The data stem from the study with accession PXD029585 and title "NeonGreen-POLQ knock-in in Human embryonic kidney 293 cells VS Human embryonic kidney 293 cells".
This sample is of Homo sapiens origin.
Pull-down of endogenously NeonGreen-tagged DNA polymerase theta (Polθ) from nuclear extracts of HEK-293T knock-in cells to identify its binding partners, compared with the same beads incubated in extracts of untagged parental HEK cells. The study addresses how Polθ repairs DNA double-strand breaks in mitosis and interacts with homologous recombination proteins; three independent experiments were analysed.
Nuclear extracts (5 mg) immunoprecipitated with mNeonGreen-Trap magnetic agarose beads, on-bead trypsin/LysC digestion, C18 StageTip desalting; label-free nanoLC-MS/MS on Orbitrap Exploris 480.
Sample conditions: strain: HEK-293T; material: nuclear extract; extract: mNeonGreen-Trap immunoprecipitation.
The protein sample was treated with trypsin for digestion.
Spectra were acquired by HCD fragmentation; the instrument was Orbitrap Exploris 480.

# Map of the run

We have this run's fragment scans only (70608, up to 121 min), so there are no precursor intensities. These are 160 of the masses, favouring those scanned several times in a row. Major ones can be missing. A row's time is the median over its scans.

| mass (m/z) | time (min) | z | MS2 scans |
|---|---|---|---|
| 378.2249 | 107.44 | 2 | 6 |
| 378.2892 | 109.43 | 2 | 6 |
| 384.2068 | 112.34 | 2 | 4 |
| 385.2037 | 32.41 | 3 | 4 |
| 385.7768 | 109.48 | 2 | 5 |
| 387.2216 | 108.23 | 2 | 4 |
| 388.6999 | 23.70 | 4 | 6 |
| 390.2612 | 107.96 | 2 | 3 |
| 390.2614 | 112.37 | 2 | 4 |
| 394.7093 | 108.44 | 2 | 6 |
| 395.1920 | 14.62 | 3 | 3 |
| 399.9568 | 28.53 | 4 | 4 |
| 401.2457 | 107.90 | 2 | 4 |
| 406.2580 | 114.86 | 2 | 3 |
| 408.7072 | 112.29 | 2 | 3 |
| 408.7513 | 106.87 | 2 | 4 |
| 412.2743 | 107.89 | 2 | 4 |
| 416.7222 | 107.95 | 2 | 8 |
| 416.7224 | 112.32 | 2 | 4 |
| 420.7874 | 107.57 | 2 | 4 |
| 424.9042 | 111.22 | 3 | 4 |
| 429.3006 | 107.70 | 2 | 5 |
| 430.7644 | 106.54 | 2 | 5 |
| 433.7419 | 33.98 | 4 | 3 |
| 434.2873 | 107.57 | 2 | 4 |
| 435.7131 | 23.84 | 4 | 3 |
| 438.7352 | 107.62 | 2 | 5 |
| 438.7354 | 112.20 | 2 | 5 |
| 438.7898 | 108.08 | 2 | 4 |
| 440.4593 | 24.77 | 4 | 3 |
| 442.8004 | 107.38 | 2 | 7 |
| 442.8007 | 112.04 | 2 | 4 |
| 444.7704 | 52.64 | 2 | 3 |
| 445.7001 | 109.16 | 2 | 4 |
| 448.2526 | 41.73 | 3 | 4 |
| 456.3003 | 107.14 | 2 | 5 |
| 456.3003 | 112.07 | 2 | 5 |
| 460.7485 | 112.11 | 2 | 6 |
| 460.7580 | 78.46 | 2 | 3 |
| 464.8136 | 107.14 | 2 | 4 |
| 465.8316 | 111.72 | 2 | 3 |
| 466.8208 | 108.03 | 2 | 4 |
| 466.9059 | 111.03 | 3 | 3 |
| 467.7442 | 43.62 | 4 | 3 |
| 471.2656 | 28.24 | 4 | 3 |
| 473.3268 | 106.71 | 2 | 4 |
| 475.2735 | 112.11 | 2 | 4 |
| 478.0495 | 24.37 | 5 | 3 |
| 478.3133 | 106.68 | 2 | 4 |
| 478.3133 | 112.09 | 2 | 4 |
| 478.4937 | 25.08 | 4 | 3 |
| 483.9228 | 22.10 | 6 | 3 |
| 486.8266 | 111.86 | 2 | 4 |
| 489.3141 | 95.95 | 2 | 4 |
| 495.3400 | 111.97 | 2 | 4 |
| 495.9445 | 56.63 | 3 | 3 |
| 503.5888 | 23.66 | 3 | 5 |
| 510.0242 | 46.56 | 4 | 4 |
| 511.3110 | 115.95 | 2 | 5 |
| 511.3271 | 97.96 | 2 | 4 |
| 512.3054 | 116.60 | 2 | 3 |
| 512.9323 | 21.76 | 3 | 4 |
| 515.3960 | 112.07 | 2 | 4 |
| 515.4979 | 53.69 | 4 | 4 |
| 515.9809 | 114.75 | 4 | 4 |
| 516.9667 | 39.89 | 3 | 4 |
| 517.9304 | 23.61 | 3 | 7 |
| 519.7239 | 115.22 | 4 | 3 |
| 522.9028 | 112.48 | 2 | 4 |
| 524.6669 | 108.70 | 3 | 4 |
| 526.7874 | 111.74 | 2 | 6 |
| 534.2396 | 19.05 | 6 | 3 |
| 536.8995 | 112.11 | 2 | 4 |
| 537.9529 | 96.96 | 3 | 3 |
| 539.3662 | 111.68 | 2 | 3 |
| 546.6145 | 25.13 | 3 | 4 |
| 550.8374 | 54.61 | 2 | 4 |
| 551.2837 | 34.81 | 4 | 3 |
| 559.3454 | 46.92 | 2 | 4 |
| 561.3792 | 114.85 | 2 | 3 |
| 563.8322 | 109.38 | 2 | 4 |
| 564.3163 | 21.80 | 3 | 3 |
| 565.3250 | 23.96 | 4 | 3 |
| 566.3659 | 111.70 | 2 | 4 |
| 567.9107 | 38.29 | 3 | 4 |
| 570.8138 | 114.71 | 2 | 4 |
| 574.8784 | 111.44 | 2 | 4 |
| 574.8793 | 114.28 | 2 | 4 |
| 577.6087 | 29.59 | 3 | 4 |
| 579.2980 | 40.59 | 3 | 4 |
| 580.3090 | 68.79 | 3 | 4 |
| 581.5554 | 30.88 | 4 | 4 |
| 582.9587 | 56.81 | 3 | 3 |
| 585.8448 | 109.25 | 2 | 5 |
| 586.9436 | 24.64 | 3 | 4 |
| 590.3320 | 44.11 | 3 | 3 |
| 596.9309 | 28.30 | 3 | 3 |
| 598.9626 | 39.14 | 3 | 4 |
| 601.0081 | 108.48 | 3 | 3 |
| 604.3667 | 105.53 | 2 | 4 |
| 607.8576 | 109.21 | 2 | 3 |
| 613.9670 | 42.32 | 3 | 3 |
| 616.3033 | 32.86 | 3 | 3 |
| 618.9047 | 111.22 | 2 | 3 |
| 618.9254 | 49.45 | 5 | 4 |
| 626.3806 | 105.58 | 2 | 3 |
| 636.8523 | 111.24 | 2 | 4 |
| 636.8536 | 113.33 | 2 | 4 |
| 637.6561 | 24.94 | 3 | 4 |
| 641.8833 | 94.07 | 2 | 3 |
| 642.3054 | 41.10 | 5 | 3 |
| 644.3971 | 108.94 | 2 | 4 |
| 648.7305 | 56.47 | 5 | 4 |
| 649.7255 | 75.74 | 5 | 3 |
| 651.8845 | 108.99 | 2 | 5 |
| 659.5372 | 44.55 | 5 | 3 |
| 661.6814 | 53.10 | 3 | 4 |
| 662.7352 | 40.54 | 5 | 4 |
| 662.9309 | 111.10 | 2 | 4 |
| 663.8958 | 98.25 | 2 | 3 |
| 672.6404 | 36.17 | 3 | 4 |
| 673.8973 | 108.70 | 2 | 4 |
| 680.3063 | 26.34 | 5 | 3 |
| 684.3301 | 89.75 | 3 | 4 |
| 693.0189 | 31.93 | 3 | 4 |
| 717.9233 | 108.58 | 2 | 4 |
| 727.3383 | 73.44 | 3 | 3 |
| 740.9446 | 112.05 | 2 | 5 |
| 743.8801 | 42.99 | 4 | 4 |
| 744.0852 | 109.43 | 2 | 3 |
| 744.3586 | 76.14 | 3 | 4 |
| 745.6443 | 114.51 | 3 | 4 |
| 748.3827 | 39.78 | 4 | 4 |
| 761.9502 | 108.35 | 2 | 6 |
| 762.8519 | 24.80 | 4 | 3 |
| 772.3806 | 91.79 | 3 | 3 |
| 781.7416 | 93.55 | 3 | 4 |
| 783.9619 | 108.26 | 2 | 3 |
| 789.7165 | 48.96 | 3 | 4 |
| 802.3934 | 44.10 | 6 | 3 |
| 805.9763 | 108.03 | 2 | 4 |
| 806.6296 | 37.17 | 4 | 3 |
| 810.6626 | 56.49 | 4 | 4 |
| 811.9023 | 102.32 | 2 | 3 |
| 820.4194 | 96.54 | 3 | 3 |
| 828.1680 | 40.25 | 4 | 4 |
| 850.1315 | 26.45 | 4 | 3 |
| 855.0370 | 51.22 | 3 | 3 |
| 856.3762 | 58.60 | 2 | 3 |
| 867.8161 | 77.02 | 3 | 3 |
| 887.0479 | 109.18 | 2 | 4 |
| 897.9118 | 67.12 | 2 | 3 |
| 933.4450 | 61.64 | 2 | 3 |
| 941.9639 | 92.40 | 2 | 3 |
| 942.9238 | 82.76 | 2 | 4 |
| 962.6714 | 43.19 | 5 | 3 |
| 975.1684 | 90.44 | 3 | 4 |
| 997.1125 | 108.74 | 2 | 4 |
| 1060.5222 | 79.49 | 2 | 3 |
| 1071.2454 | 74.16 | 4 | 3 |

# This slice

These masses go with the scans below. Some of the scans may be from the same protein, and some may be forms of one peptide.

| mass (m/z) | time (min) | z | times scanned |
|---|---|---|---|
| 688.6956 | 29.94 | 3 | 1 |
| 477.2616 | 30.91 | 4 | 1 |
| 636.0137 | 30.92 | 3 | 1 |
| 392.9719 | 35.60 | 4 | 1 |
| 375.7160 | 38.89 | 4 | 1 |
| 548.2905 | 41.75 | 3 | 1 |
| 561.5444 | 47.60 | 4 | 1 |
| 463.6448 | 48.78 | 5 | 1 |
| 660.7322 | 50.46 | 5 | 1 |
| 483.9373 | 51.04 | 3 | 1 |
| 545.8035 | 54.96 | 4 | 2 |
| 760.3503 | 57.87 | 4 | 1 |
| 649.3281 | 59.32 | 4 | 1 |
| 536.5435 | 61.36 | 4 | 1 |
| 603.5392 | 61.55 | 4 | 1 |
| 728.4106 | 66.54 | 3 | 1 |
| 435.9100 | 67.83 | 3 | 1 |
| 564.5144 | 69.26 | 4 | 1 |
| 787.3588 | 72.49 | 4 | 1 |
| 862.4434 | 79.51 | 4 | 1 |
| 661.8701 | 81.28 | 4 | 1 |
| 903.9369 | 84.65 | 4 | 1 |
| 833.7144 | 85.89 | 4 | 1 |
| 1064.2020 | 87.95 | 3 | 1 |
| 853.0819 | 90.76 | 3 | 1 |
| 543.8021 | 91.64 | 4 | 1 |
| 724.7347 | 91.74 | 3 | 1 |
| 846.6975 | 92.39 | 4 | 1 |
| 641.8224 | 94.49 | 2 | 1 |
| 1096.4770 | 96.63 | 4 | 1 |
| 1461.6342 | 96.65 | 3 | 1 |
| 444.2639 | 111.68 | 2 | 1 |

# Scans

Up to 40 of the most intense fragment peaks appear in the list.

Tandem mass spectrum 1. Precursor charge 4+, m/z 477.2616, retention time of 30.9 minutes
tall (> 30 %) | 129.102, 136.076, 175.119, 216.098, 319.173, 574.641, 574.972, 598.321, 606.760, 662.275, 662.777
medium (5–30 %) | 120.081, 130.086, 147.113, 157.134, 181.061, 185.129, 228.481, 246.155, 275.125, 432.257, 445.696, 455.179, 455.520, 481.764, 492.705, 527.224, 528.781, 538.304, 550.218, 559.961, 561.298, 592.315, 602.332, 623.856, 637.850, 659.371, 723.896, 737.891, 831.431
Ions assigned:
mz,ion
175.119,y1
319.173,y3
432.257,y4
561.298,y5
831.431,y8
574.641,y16(3+)
598.321,y17(3+)
185.129,b2
538.304,b10(2+)
602.332,b11(2+)
637.850,b12(2+)
737.891,b14(2+)
157.134,a2
574.972,y16(3+) M+1
Peptide: LATPPRRAPDQAAEIGSR
How sure: confident
From: Mitochondrial import inner membrane translocase subunit TIM50 (TIMM50, Q3ZCQ8)

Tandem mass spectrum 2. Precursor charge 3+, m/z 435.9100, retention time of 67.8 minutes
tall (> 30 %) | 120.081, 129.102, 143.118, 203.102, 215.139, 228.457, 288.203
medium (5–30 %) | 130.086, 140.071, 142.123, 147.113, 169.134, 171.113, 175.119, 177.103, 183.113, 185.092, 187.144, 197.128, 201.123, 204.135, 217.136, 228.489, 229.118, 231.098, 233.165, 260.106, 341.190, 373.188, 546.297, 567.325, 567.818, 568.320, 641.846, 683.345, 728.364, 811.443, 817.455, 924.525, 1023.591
Ions assigned:
mz,ion
175.119,y1
546.297,y5
229.118,b2
817.455,b8
201.123,a2
120.081,imm(F)
Peptide: LDLFSALGDAKR
How sure: fairly confident
From: Macoilin (MACO1, Q8N5G2)

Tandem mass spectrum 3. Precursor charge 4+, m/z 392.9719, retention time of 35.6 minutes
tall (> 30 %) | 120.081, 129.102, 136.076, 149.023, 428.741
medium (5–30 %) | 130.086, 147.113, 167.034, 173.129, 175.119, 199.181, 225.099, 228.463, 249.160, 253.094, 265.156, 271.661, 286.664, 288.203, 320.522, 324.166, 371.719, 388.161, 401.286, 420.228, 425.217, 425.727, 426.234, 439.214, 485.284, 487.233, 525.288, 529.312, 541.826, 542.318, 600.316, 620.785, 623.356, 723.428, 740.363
Ions assigned:
mz,ion
175.119,y1
542.318,y4
271.661,y4(2+)
371.719,y6(2+)
428.741,y7(2+)
485.284,y8(2+)
541.826,y9(2+)
623.356,y10(2+)
324.166,b3
487.233,b4
600.316,b5
525.288,y4-NH3
420.228,y7-NH3(2+)
225.099,internal-SH
388.161,internal-SHY
136.076,imm(Y)
Peptide: VSHYIINSLPNRR
How sure: confident
From: Crk-like protein (CRKL, P46109)

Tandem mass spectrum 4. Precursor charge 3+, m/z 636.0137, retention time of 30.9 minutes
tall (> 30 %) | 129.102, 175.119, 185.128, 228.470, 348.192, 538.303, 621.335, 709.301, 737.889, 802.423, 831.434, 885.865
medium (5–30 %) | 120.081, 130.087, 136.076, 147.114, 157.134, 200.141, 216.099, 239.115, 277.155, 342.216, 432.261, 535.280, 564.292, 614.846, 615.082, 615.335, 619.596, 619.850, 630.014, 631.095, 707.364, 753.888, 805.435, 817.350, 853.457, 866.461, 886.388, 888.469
Same neutral mass as scan 1, in a different charge state and at about the same time. Recurring here: that scan's b2, b10(2+), b14(2+), y1, y4 and y8.
Ions assigned:
mz,ion
175.119,y1
432.261,y4
831.434,y8
185.128,b2
538.303,b10(2+)
737.889,b14(2+)
866.461,b17(2+)
753.888,y14-NH3(2+)
802.423,y15-NH3(2+)
888.469,y17-NH3(2+)
157.134,a2
630.014,prec-H2O(3+)
Peptide: LATPPRRAPDQAAEIGSR
How sure: tentative
From: Mitochondrial import inner membrane translocase subunit TIM50 (TIMM50, Q3ZCQ8), if the peptide is right

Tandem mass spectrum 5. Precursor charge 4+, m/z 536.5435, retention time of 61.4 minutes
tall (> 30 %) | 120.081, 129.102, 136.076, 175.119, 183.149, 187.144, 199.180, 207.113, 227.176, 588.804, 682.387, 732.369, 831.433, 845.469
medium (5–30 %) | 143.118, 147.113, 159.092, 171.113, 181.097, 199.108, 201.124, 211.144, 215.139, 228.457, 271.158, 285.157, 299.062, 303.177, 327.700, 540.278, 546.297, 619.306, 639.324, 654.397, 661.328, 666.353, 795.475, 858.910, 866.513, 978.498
Ions assigned:
mz,ion
175.119,y1
303.177,y3
546.297,y5
661.328,y6
732.369,y7
831.433,y8
978.498,y9
540.278,y10(2+)
588.804,y11(2+)
639.324,y12(2+)
285.157,b5(2+)
682.387,b6
795.475,b7
866.513,b8
201.124,a2
654.397,a6
143.118,internal-VA-CO
171.113,internal-VA
181.097,internal-TP-H2O
183.149,internal-PL-CO
199.108,internal-TP
199.180,internal-LI-CO
211.144,internal-PL
227.176,internal-LI
120.081,imm(F)
Peptide: DLRSPLIATPTFVADKDGAR
How sure: confident
From: Nuclear receptor subfamily 2 group C member 2 (NR2C2, P49116)

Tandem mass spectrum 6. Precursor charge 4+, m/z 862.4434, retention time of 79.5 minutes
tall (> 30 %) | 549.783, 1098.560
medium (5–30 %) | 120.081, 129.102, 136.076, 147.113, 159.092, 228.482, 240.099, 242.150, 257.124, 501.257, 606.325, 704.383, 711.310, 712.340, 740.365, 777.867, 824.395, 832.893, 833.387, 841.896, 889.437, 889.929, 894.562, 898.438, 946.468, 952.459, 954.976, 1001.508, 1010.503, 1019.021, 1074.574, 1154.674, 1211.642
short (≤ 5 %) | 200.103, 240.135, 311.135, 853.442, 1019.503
Ions assigned:
mz,ion
147.113,y1
1001.508,y8
501.257,y8(2+)
1098.560,y9
549.783,y9(2+)
1211.642,y10
606.325,y10(2+)
712.340,b11(2+)
777.867,b12(2+)
841.896,b13(2+)
898.438,b14(2+)
954.976,b15(2+)
129.102,y1-H2O
240.135,b2-NH3
120.081,b2-H2O(2+)
853.442,b7-NH3
832.893,b13-H2O(2+)
833.387,b13-NH3(2+)
889.437,b14-H2O(2+)
889.929,b14-NH3(2+)
946.468,b15-NH3(2+)
1010.503,b16-NH3(2+)
200.103,internal-QA
242.150,internal-QL
257.124,internal-QQ
711.310,internal-PPEQQM
136.076,imm(Y)
Peptide: QKEVQKENEFYMQLLQQALPPEQQMLQK
How sure: fairly confident
From: Macoilin (MACO1, Q8N5G2)

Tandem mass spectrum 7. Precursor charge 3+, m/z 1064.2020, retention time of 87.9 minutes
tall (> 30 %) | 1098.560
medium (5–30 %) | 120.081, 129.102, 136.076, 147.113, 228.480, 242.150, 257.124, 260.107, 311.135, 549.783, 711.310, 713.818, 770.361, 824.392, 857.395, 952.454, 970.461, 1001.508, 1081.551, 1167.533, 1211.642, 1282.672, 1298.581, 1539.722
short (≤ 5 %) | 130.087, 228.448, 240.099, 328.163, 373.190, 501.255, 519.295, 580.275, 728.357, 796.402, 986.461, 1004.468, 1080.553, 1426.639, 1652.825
Against scan 6, this peptide measures about 256.16 Da lighter. The peaks in common include that scan's y1, y8, y8(2+), y9, y9(2+) and y10. Moved by the same mass, divided by the ion's charge: that scan's b13(2+) to 713.818 (b11(2+) here), b14(2+) to 770.361 (b12(2+) here).
Ions assigned:
mz,ion
147.113,y1
519.295,y4
1001.508,y8
501.255,y8(2+)
1098.560,y9
549.783,y9(2+)
1211.642,y10
1282.672,y11
728.357,b6
857.395,b7
1004.468,b8
1167.533,b9
1298.581,b10
1426.639,b11
713.818,b11(2+)
1539.722,b12
770.361,b12(2+)
129.102,y1-H2O
130.087,y1-NH3
1080.553,y9-H2O
1081.551,y9-NH3
986.461,b8-H2O
242.150,internal-QL
257.124,internal-QQ
260.107,internal-MQ
328.163,internal-QQA
373.190,internal-MQL
580.275,internal-PPEQQ
711.310,internal-PPEQQM
120.081,imm(F)
136.076,imm(Y)
Peptide: EVQKENEFYMQLLQQALPPEQQMLQK
How sure: confident
From: Macoilin (MACO1, Q8N5G2)

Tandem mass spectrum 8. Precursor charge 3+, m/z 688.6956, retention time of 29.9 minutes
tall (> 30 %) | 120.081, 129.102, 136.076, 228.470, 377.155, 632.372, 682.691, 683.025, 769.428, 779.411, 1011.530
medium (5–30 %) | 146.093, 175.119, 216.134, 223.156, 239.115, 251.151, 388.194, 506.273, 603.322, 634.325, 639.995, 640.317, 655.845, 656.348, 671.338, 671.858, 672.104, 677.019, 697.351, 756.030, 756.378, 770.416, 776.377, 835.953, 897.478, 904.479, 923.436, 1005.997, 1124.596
Ions assigned:
mz,ion
632.372,y5
769.428,y6
897.478,y7
1011.530,y8
506.273,y8(2+)
1124.596,y9
671.858,y11(2+)
779.411,y13(2+)
835.953,y14(2+)
904.479,y15(2+)
603.322,y15(3+)
129.102,y1-H2O
770.416,y13-H2O(2+)
239.115,b2-H2O
377.155,b3-NH3
776.377,b7-NH3
388.194,b7-H2O(2+)
923.436,b8-NH3
682.691,prec-H2O(3+)
683.025,prec-NH3(3+)
223.156,internal-HL-CO
251.151,internal-HL
120.081,imm(F)
Peptide: QQHLSQAFINQHTVERK
How sure: confident
From: Zinc finger CCCH domain-containing protein 8 (ZC3H8, Q8N5P1)

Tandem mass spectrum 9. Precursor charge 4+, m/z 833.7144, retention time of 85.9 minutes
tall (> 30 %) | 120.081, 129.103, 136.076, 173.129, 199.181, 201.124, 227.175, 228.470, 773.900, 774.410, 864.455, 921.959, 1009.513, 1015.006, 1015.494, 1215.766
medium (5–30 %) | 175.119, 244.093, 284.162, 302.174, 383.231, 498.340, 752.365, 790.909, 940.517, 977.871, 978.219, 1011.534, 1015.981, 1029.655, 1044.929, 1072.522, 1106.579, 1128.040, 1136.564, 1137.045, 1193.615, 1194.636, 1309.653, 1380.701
Ions assigned:
mz,ion
175.119,y1
498.340,y4
1029.655,y9
1215.766,y11
201.124,b2
302.174,b3
1009.513,b19(2+)
977.871,b28(3+)
284.162,b3-H2O
383.231,b4-H2O
1193.615,b23-H2O(2+)
173.129,a2
120.081,imm(F)
Peptide: SITVLVEGENTRIAQPGDHVSVTGIFLPILR
How sure: fairly confident
From: DNA replication licensing factor MCM7 (MCM7, P33993)

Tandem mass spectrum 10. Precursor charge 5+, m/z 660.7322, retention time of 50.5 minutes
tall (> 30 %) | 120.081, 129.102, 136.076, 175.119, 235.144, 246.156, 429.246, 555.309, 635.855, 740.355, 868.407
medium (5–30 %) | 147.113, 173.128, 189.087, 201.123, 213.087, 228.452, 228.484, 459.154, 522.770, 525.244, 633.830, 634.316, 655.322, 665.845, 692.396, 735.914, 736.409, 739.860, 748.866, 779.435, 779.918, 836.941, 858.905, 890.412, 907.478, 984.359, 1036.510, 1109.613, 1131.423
Ions assigned:
mz,ion
147.113,y1
429.246,y4
907.478,y9
522.770,y10(2+)
635.855,y12(2+)
692.396,y13(2+)
735.914,y14(2+)
779.435,y15(2+)
836.941,y16(2+)
748.866,b14(2+)
129.102,y1-H2O
634.316,b12-NH3(2+)
739.860,b14-H2O(2+)
740.355,b14-NH3(2+)
459.154,internal-PDMD
736.409,y14(2+) M+1
Peptide: QEKEAEEAAKGLPDMDSSILIHHNGGIPANK
How sure: fairly confident
From: Macoilin (MACO1, Q8N5G2)

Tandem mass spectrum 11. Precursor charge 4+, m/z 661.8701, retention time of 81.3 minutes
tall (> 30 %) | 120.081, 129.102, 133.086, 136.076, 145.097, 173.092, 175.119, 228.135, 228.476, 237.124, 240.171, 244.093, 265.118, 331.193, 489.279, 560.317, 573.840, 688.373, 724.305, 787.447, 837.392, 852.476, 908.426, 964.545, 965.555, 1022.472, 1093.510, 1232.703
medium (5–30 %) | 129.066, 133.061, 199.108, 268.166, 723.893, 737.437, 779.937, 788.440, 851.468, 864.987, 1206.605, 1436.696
Ions assigned:
mz,ion
779.937,y13(2+)
864.987,y15(2+)
788.440,b7
129.102,y1-H2O
120.081,imm(F)
136.076,imm(Y)
Peptide: TGFRQVVQGLLSETYLEAHRIVK
How sure: tentative
From: DNA replication licensing factor MCM7 (MCM7, P33993), if the peptide is right
Looks chimeric with: TATYITELANALSYCHSK (3+, m/z 662.66): b2 173.092, y6 724.305, y7 837.392, y8 908.426, y9 1022.472, y10 1093.510

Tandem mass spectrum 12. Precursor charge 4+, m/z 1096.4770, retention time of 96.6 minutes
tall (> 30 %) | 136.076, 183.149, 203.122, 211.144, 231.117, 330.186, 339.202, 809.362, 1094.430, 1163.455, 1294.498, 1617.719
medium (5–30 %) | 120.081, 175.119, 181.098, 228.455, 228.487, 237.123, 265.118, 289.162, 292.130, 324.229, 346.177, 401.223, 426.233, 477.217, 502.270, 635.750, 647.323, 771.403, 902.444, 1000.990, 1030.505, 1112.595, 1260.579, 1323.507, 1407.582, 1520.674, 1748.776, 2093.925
Ions assigned:
mz,ion
175.119,y1
289.162,y2
1163.455,y10
1294.498,y11
1407.582,y12
1520.674,y13
1617.719,y14
809.362,y14(2+)
2093.925,y18
231.117,b2
330.186,b3
401.223,b4
502.270,b5
647.323,b6-H2O
203.122,a2
183.149,internal-PI-CO
211.144,internal-PI
237.123,internal-TY-CO
265.118,internal-TY
292.130,internal-YQ
324.229,internal-PLI
339.202,internal-QPI
346.177,internal-PTF
426.233,internal-PIQS
477.217,internal-PTFM
120.081,imm(F)
136.076,imm(Y)
Peptide: MVVATYTCDQCGAETYQPIQSPTFMPLIMCP[Oxidation]S[Dehydrated]QECQTNR
How sure: doubtful
Not ruled out: MVVATYTCDQCGAETYQPIQSPTFMPLIM[Oxidation]CPSQECQT[Dehydrated]NR (doubtful); MVVATYTCDQCGAETYQPIQSPTFMPLIM[Oxidation]CPS[Dehydrated]QECQTNR (doubtful); MVVATYTCDQCGAETYQPIQSPTFMPLIM[Oxidation]CPSQE[Dehydrated]CQTNR (doubtful)
The site of the modification is ambiguous.
From: DNA replication licensing factor MCM7 (MCM7, P33993), if the peptide is right

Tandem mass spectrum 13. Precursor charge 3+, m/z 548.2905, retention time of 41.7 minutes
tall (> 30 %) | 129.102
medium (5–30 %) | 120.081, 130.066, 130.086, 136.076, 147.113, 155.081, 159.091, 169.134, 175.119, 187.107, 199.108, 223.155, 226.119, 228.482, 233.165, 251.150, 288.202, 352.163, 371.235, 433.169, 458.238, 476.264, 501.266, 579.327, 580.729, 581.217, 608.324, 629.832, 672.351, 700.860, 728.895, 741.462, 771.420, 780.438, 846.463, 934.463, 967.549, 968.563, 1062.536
Ions assigned:
mz,ion
175.119,y1
288.202,y2
608.324,y10(2+)
672.351,y11(2+)
728.895,y12(2+)
Peptide: ADLQASRQVEQELR
How sure: fairly confident
From: Macoilin (MACO1, Q8N5G2)

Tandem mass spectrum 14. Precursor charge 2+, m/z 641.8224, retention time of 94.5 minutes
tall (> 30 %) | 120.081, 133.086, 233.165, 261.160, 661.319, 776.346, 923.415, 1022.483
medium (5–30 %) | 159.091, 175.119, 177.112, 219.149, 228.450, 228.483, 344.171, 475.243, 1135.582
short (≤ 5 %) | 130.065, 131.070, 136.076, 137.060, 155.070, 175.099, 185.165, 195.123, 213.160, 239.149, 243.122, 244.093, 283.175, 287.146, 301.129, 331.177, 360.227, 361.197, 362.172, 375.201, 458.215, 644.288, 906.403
Ions assigned:
mz,ion
175.119,y1
361.197,y2
475.243,y3
661.319,y4
776.346,y5
923.415,y6
1022.483,y7
261.160,b2
360.227,b3
344.171,y2-NH3
458.215,y3-NH3
644.288,y4-NH3
233.165,a2
185.165,internal-LV-CO
213.160,internal-LV
301.129,internal-WN
362.172,internal-VFD
120.081,imm(F)
159.091,imm(W)
Peptide: FLVFDWNWR
How sure: confident
From: Protein CMSS1 (CMSS1, Q9BQ75)

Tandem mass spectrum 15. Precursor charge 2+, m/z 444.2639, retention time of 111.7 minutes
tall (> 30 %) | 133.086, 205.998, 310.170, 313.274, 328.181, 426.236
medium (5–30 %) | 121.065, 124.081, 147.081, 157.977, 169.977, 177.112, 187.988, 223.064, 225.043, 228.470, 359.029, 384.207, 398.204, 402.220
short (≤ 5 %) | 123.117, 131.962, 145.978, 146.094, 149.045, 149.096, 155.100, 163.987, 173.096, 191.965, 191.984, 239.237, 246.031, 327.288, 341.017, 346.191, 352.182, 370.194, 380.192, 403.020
Ions assigned: no assignments
Peptide: unassigned

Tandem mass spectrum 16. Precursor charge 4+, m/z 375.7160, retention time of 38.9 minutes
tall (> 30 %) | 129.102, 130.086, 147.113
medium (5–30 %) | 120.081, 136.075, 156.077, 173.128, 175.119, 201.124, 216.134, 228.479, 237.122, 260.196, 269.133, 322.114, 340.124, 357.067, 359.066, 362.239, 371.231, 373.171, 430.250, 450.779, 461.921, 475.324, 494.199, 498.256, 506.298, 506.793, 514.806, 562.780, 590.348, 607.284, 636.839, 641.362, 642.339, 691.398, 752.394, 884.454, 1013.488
Ions assigned:
mz,ion
147.113,y1
260.196,y2
450.779,y7(2+)
514.806,y8(2+)
636.839,y10(2+)
129.102,y1-H2O
130.086,y1-NH3
371.231,y3-H2O
506.298,y8-NH3(2+)
373.171,internal-KED
Peptide: VKEDQIRELELK
How sure: fairly confident
From: Macoilin (MACO1, Q8N5G2)

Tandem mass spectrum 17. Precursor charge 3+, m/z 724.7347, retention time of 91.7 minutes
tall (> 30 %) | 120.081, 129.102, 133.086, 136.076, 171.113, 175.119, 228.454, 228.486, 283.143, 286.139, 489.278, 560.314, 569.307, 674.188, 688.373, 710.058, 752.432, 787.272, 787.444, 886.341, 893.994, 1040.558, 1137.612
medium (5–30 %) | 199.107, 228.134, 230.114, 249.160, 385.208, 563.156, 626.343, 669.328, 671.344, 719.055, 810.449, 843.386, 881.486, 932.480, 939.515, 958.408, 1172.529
Ions assigned:
mz,ion
175.119,y1
752.432,y14(2+)
893.994,y17(2+)
230.114,b2
669.328,b6
881.486,b8
719.055,prec-NH3(3+)
120.081,imm(F)
Peptide: TQRPADVIFATVRELVSGGR
How sure: fairly confident
From: DNA replication licensing factor MCM7 (MCM7, P33993)

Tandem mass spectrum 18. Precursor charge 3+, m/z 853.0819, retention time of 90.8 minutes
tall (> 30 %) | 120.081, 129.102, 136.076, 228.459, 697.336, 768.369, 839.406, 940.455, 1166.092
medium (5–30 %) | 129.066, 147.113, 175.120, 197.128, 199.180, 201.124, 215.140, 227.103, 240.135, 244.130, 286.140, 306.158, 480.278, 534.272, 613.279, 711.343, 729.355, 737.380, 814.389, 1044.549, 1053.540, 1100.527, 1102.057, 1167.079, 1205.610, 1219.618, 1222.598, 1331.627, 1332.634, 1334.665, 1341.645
Ions assigned:
mz,ion
175.120,y1
306.158,y2
534.272,y4
697.336,y5
768.369,y6
839.406,y7
940.455,y8
1053.540,y9
1331.627,y11
729.355,b6
1341.645,b12
1205.610,y21-H2O(2+)
240.135,b2-H2O
711.343,b6-H2O
197.128,internal-VP
201.124,internal-SL
215.140,internal-IT
227.103,internal-PE
244.130,internal-TAA
613.279,internal-PESLAD
136.076,imm(Y)
1332.634,y11 M+1
Peptide: EKQPM[Oxidation]VPESLADYITAAYVEMR
How sure: confident
From: DNA replication licensing factor MCM7 (MCM7, P33993)

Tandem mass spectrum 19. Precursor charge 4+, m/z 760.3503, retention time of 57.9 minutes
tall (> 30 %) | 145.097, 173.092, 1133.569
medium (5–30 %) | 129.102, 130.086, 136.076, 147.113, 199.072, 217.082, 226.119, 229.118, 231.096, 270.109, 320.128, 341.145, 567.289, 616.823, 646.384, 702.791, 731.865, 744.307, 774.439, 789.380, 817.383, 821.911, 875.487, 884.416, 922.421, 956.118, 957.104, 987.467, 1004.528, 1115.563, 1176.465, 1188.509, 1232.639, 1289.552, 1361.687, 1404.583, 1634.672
Ions assigned:
mz,ion
147.113,y1
646.384,y5
774.439,y6
875.487,y7
1004.528,y8
1133.569,y9
567.289,y9(2+)
1232.639,y10
616.823,y10(2+)
1361.687,y11
731.865,y12(2+)
789.380,y13(2+)
922.421,y23(3+)
173.092,b2
129.102,y1-H2O
130.086,y1-NH3
1115.563,y9-H2O
1188.509,b21-NH3(2+)
145.097,a2
199.072,internal-TD-H2O
217.082,internal-TD
229.118,internal-ID
231.096,internal-TE
Peptide: TATDSDERIDDEIDTEVEETQEEKIK
How sure: fairly confident
From: Zinc finger CCCH domain-containing protein 8 (ZC3H8, Q8N5P1)

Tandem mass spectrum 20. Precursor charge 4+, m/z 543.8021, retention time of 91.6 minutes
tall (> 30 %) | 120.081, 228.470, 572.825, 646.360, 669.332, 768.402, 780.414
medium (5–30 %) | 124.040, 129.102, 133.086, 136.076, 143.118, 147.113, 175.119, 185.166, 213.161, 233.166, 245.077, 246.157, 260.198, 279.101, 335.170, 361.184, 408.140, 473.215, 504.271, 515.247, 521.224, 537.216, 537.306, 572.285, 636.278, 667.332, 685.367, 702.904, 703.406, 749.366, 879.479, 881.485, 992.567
The same neutral mass as scan 17, in a different charge state and at about the same time. Recurring here: that scan's b6, b8 and y1.
Ions assigned:
mz,ion
175.119,y1
537.306,y10(2+)
572.825,y11(2+)
646.360,y12(2+)
702.904,y13(2+)
669.332,b6
335.170,b6(2+)
768.402,b7
881.485,b8
185.166,internal-VI-CO
213.161,internal-VI
120.081,imm(F)
703.406,y13(2+) M+1
Peptide: TQRPADVIFATVRELVSGGR
How sure: fairly confident
From: DNA replication licensing factor MCM7 (MCM7, P33993)
Looks chimeric with: GM[Oxidation]GGAFVLVLYDEIK (3+, m/z 543.28): y1 147.113, y2 260.198, y4 504.271, b6 537.216, b7 636.278, y5 667.332, b8 749.366, y6 780.414, y7 879.479, y8 992.567

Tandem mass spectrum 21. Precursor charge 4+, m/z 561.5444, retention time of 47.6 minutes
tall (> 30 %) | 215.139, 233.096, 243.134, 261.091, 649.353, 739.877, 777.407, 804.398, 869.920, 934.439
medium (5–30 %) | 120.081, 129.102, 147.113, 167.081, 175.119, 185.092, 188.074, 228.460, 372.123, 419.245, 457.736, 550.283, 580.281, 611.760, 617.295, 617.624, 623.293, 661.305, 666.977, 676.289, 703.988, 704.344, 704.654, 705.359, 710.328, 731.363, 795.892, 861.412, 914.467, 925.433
Ions assigned:
mz,ion
147.113,y1
731.363,b7
129.102,y1-H2O
Peptide: GIRSEMGQLRQENELLQNK
How sure: tentative
From: Macoilin (MACO1, Q8N5G2), if the peptide is right
Looks chimeric with: LEMEMEAARHEHQVMLMR (4+, m/z 561.01): y1 175.119, b2 243.134, y3 419.245, y4 550.283, y5 649.353, y6 777.407, y7 914.467

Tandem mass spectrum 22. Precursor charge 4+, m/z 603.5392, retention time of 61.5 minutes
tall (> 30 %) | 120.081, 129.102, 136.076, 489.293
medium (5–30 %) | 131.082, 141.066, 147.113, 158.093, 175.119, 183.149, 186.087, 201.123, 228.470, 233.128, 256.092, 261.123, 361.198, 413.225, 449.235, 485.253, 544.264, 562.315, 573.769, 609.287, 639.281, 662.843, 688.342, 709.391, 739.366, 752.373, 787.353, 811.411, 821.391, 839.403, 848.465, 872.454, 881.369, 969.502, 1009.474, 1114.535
Ions assigned:
mz,ion
175.119,y1
881.369,y6
1009.474,y7
573.769,y8(2+)
609.287,y9(2+)
739.366,y11(2+)
413.225,b3
544.264,b4
787.353,b6
158.093,y1-NH3
120.081,imm(F)
Peptide: RQQMQDFFLAHKDEEWFR
How sure: confident
From: Serrate RNA effector molecule homolog (SRRT, Q9BXP5)
Looks chimeric with: FDRGYISPYFINTSK (3+, m/z 603.31): y1 147.113, y4 449.235, y5 562.315, y6 709.391, b6 752.373, b7 839.403, y7 872.454, y8 969.502

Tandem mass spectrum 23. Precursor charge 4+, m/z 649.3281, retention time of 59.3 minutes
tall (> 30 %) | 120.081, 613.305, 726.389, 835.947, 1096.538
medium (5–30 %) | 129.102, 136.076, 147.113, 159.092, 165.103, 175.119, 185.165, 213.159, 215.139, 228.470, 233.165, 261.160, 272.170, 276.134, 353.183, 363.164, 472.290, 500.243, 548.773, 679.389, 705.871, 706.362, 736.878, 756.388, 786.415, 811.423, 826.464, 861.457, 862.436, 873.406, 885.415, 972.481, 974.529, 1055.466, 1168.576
Ions assigned:
mz,ion
147.113,y1
1055.466,y10
885.415,y17(2+)
613.305,b5
726.389,b6
129.102,y1-H2O
Peptide: RLNNDLVGSTENLLKEDSCTASSK
How sure: tentative
From: Macoilin (MACO1, Q8N5G2), if the peptide is right

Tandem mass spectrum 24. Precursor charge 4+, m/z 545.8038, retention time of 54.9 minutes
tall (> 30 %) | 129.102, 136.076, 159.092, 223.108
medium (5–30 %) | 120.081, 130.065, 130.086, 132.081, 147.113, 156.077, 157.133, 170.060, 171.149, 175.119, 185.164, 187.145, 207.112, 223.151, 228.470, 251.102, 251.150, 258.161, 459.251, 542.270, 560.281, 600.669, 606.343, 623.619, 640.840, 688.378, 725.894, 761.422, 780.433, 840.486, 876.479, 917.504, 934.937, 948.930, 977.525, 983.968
Ions assigned:
mz,ion
147.113,y1
560.281,y4
688.378,y5
840.486,y14(2+)
606.343,y15(3+)
251.102,b2
640.840,b11(2+)
129.102,y1-H2O
130.086,y1-NH3
542.270,y4-H2O
223.108,a2
120.081,imm(F)
136.076,imm(Y)
Peptide: SYIHIRPGQLDVLKEFHK
How sure: fairly confident
From: Phosphatidylglycerophosphatase and protein-tyrosine phosphatase 1 (PTPMT1, Q8WUK0)

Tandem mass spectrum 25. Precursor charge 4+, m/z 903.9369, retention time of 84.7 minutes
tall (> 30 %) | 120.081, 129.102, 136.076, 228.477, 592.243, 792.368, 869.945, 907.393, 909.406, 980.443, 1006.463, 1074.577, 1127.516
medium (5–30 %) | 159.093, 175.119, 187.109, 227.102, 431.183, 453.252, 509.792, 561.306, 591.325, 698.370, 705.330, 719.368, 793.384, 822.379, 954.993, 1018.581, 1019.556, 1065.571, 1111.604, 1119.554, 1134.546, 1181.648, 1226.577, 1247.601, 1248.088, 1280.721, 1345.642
Ions assigned:
mz,ion
175.119,y1
592.243,y5
705.330,y6
792.368,y7
907.393,y8
1006.463,y9
1119.554,y10
1345.642,y12
453.252,b8(2+)
1018.581,b9
509.792,b9(2+)
1181.648,b10
591.325,b10(2+)
1280.721,b11
698.370,b12(2+)
869.945,b15(2+)
954.993,b17(2+)
1134.546,b20(2+)
1247.601,b22(2+)
227.102,internal-PE
136.076,imm(Y)
Peptide: LAHREQVALYVDLDDVAEDDPELVDSICENAR
How sure: fairly confident
From: DNA replication licensing factor MCM7 (MCM7, P33993)

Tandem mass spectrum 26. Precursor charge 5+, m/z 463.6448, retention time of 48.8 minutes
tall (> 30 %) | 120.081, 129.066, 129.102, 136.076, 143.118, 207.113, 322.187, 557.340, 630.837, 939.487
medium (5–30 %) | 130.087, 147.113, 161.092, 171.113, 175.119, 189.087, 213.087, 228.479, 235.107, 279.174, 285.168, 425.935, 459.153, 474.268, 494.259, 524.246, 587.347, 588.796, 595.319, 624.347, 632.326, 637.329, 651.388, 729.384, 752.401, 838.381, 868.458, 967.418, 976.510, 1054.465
Ions assigned:
mz,ion
147.113,y1
557.340,y5
279.174,y5(2+)
171.113,b2
129.102,y1-H2O
130.087,y1-NH3
143.118,a2
Peptide: GLPDMDSSILIHHNGGIPANKK
How sure: tentative
From: Macoilin (MACO1, Q8N5G2), if the peptide is right
Looks chimeric with: GAAGRPLELSDFR (3+, m/z 463.58): b2 129.066, y1 175.119, y2 322.187, y4 524.246, y5 637.329, b8 752.401, y8 976.510

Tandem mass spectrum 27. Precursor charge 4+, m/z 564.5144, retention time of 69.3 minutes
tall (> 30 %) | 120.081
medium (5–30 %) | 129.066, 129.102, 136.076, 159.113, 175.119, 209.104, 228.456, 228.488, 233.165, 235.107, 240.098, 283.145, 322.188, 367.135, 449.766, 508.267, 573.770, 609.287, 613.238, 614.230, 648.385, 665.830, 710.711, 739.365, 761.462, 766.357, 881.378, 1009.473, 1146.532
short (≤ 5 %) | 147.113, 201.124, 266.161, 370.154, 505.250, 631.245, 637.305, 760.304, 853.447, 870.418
Compared with scan 22, this peptide measures about 156.10 Da lighter. Recurring here: scan 22's y1, y6, y7, y8(2+), y9(2+) and y11(2+). Shifted by that mass: scan 22's b6 to 631.245 (b5 here).
Ions assigned:
mz,ion
175.119,y1
322.188,y2
508.267,y3
637.305,y4
766.357,y5
881.378,y6
1009.473,y7
1146.532,y8
573.770,y8(2+)
609.287,y9(2+)
665.830,y10(2+)
739.365,y11(2+)
870.418,y13(2+)
631.245,b5
240.098,b2-NH3
370.154,b3-H2O
613.238,b5-H2O
614.230,b5-NH3
760.304,b6-H2O
209.104,internal-AH
266.161,internal-HK
120.081,imm(F)
Peptide: QQMQDFFLAHKDEEWFR
How sure: confident
From: Serrate RNA effector molecule homolog (SRRT, Q9BXP5)

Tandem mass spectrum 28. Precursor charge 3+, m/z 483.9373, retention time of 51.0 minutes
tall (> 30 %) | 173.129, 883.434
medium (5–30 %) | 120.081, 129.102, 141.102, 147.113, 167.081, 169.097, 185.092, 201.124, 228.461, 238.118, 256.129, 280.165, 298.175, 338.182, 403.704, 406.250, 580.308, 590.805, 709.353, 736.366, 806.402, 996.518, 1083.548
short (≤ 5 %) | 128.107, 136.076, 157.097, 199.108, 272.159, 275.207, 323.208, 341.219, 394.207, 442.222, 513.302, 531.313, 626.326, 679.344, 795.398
Ions assigned:
mz,ion
338.182,y2
580.308,y4
709.353,y5
806.402,y6
403.704,y6(2+)
531.313,b5
513.302,b5-H2O
136.076,imm(Y)
Peptide: KLSTTLPEIEYR
How sure: fairly confident
From: Macoilin (MACO1, Q8N5G2)

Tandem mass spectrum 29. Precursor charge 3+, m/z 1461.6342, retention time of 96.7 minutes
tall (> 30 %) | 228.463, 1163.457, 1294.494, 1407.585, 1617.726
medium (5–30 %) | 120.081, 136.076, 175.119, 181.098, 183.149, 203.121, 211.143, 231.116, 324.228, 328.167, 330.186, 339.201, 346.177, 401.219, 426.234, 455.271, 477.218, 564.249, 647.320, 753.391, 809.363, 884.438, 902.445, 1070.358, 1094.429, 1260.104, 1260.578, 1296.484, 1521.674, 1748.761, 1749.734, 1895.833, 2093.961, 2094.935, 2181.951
Ions assigned:
mz,ion
175.119,y1
1163.457,y10
1294.494,y11
1407.585,y12
1617.726,y14
809.363,y14(2+)
1748.761,y15
1895.833,y16
2093.961,y18
1260.104,y22(2+)
231.116,b2
330.186,b3
401.219,b4
647.320,b6-H2O
203.121,a2
183.149,internal-PI-CO
211.143,internal-PI
324.228,internal-PLI
328.167,internal-PTF-H2O
339.201,internal-QPI
346.177,internal-PTF
426.234,internal-PIQS
455.271,internal-MPLI
477.218,internal-PTFM
120.081,imm(F)
136.076,imm(Y)
Peptide: MVVATYTCDQCGAETYQPIQSPTFMPLIMCP[Oxidation]S[Dehydrated]QECQTNR
How sure: doubtful
Not ruled out: MVVATYTCDQCGAETYQPIQSPTFMPLIM[Oxidation]CPSQECQT[Dehydrated]NR (doubtful); MVVATYTCDQCGAETYQPIQSPTFMPLIM[Oxidation]CPS[Dehydrated]QECQTNR (doubtful); MVVATYTCDQCGAETYQPIQSPTFMPLIM[Oxidation]CPSQE[Dehydrated]CQTNR (doubtful)
The site of the modification is ambiguous.
From: DNA replication licensing factor MCM7 (MCM7, P33993), if the peptide is right

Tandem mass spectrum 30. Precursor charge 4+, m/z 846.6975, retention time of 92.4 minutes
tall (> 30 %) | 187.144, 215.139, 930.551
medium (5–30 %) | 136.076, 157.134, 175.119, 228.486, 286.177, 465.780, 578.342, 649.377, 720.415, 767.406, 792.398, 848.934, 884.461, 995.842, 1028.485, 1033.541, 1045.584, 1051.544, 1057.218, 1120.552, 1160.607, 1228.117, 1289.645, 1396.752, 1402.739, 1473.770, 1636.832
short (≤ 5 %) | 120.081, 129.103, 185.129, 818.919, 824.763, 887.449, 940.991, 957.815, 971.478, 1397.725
Ions assigned:
mz,ion
175.119,y1
578.342,y4
649.377,y5
720.415,y6
930.551,y8
465.780,y8(2+)
1045.584,y9
1160.607,y10
1289.645,y11
1402.739,y12
1473.770,y13
1636.832,y14
818.919,y14(2+)
887.449,y15(2+)
995.842,y26(3+)
1033.541,y27(3+)
1057.218,y28(3+)
215.139,b2
286.177,b3
187.144,a2
157.134,internal-IA-CO
185.129,internal-IA
120.081,imm(F)
136.076,imm(Y)
Peptide: TIALNGVEDVRTVLEHYALEDDPLAAFKQR
How sure: confident
From: Mitochondrial import inner membrane translocase subunit TIM50 (TIMM50, Q3ZCQ8)

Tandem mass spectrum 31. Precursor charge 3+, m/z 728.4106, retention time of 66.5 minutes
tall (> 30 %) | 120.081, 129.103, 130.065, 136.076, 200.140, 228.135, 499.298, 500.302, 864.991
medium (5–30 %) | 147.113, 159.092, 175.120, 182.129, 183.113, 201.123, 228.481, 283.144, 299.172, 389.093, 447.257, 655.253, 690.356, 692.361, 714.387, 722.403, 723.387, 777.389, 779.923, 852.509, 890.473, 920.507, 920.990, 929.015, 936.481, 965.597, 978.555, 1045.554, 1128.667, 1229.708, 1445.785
Ions assigned:
mz,ion
147.113,y1
852.509,y7
965.597,y8
1128.667,y9
1229.708,y10
1445.785,y12
723.387,y12(2+)
864.991,y15(2+)
929.015,y16(2+)
978.555,y17(2+)
228.135,b2
129.103,y1-H2O
714.387,y12-H2O(2+)
920.507,y16-NH3(2+)
200.140,a2
722.403,prec-H2O(3+)
299.172,internal-QGL
136.076,imm(Y)
Peptide: QVVQGLLSETYLEAHRIVK
How sure: confident
From: DNA replication licensing factor MCM7 (MCM7, P33993)

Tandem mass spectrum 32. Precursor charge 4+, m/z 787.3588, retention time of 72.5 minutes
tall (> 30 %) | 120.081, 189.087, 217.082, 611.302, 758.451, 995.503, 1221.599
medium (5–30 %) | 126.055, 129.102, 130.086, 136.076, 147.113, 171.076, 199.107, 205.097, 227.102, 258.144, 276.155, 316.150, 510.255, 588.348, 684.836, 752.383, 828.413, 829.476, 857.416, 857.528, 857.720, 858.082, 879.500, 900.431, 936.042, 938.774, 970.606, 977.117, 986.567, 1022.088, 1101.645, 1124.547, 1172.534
Ions assigned:
mz,ion
147.113,y1
276.155,y2
828.413,y21(3+)
857.416,y22(3+)
900.431,y23(3+)
938.774,y24(3+)
977.117,y25(3+)
217.082,b2
129.102,y1-H2O
130.086,y1-NH3
258.144,y2-H2O
189.087,a2
120.081,imm(F)
136.076,imm(Y)
Peptide: SEDDESGAGELTREELRQIAEEDFYEK with an M+1 precursor
How sure: fairly confident
From: DNA replication licensing factor MCM7 (MCM7, P33993)

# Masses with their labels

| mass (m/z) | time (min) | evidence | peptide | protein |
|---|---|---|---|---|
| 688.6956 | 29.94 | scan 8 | QQHLSQAFINQHTVERK | ZC3H8 |
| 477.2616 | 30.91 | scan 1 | LATPPRRAPDQAAEIGSR | TIMM50 |
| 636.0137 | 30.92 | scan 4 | LATPPRRAPDQAAEIGSR (uncertain) | TIMM50, if the peptide is right |
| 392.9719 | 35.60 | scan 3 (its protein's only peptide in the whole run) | VSHYIINSLPNRR | CRKL (rests on one peptide) |
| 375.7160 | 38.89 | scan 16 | VKEDQIRELELK | MACO1 |
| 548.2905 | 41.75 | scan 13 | ADLQASRQVEQELR | MACO1 |
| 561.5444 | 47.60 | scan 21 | GIRSEMGQLRQENELLQNK (uncertain) | MACO1, if the peptide is right |
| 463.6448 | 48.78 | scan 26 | GLPDMDSSILIHHNGGIPANKK (uncertain) | MACO1, if the peptide is right |
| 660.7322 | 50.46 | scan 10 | QEKEAEEAAKGLPDMDSSILIHHNGGIPANK | MACO1 |
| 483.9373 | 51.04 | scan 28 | KLSTTLPEIEYR | MACO1 |
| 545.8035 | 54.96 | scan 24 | SYIHIRPGQLDVLKEFHK | PTPMT1 |
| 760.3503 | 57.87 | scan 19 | TATDSDERIDDEIDTEVEETQEEKIK | ZC3H8 |
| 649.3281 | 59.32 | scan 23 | RLNNDLVGSTENLLKEDSCTASSK (uncertain) | MACO1, if the peptide is right |
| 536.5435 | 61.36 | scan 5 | DLRSPLIATPTFVADKDGAR | NR2C2 |
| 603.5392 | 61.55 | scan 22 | RQQMQDFFLAHKDEEWFR | SRRT |
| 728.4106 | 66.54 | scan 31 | QVVQGLLSETYLEAHRIVK | MCM7 |
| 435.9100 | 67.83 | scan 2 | LDLFSALGDAKR | MACO1 |
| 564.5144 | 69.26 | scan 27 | QQMQDFFLAHKDEEWFR | SRRT |
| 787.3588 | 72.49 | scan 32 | SEDDESGAGELTREELRQIAEEDFYEK with an M+1 precursor | MCM7 |
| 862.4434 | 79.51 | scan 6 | QKEVQKENEFYMQLLQQALPPEQQMLQK | MACO1 |
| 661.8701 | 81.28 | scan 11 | TGFRQVVQGLLSETYLEAHRIVK (uncertain) | MCM7, if the peptide is right |
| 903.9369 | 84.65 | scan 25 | LAHREQVALYVDLDDVAEDDPELVDSICENAR | MCM7 |
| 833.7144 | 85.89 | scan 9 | SITVLVEGENTRIAQPGDHVSVTGIFLPILR | MCM7 |
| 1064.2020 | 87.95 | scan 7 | EVQKENEFYMQLLQQALPPEQQMLQK | MACO1 |
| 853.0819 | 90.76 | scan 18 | EKQPM[Oxidation]VPESLADYITAAYVEMR | MCM7 |
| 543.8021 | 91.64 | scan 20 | TQRPADVIFATVRELVSGGR | MCM7 |
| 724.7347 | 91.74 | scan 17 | TQRPADVIFATVRELVSGGR | MCM7 |
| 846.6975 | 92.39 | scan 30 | TIALNGVEDVRTVLEHYALEDDPLAAFKQR | TIMM50 |
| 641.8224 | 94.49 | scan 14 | FLVFDWNWR | CMSS1 |
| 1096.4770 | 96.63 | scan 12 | MVVATYTCDQCGAETYQPIQSPTFMPLIMCP[Oxidation]S[Dehydrated]QECQTNR (only a guess) | MCM7, if the peptide is right |
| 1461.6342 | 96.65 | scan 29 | MVVATYTCDQCGAETYQPIQSPTFMPLIMCP[Oxidation]S[Dehydrated]QECQTNR (only a guess) | MCM7, if the peptide is right |
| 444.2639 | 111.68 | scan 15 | unknown | - |

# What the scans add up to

- Scans 1 and 30: 2 peptides of Mitochondrial import inner membrane translocase subunit TIM50 (TIMM50, Q3ZCQ8). These scans cover residues 26-43 and 285-314 of its 353 residues. Scan 4 may belong here too.
- Scans 2, 6, 7, 10, 13, 16 and 28: 7 peptides of Macoilin (MACO1, Q8N5G2). These scans cover residues 183-253, 395-408, 526-537 and 580-591 of its 664 residues. Scans 21, 23 and 26 may belong here too.
- Scans 8 and 19: 2 peptides of Zinc finger CCCH domain-containing protein 8 (ZC3H8, Q8N5P1). These scans cover residues 18-43 and 176-192 of its 291 residues.
- Scans 9, 17, 18, 20, 25, 31 and 32: 6 peptides of DNA replication licensing factor MCM7 (MCM7, P33993). These scans cover residues 40-71, 252-282, 287-305, 309-335, 568-589 and 654-673 of its 719 residues. Scans 11, 12 and 29 may belong here too.
- Scans 22 and 27: 2 peptides of Serrate RNA effector molecule homolog (SRRT, Q9BXP5). These scans cover residues 181-198 of its 876 residues.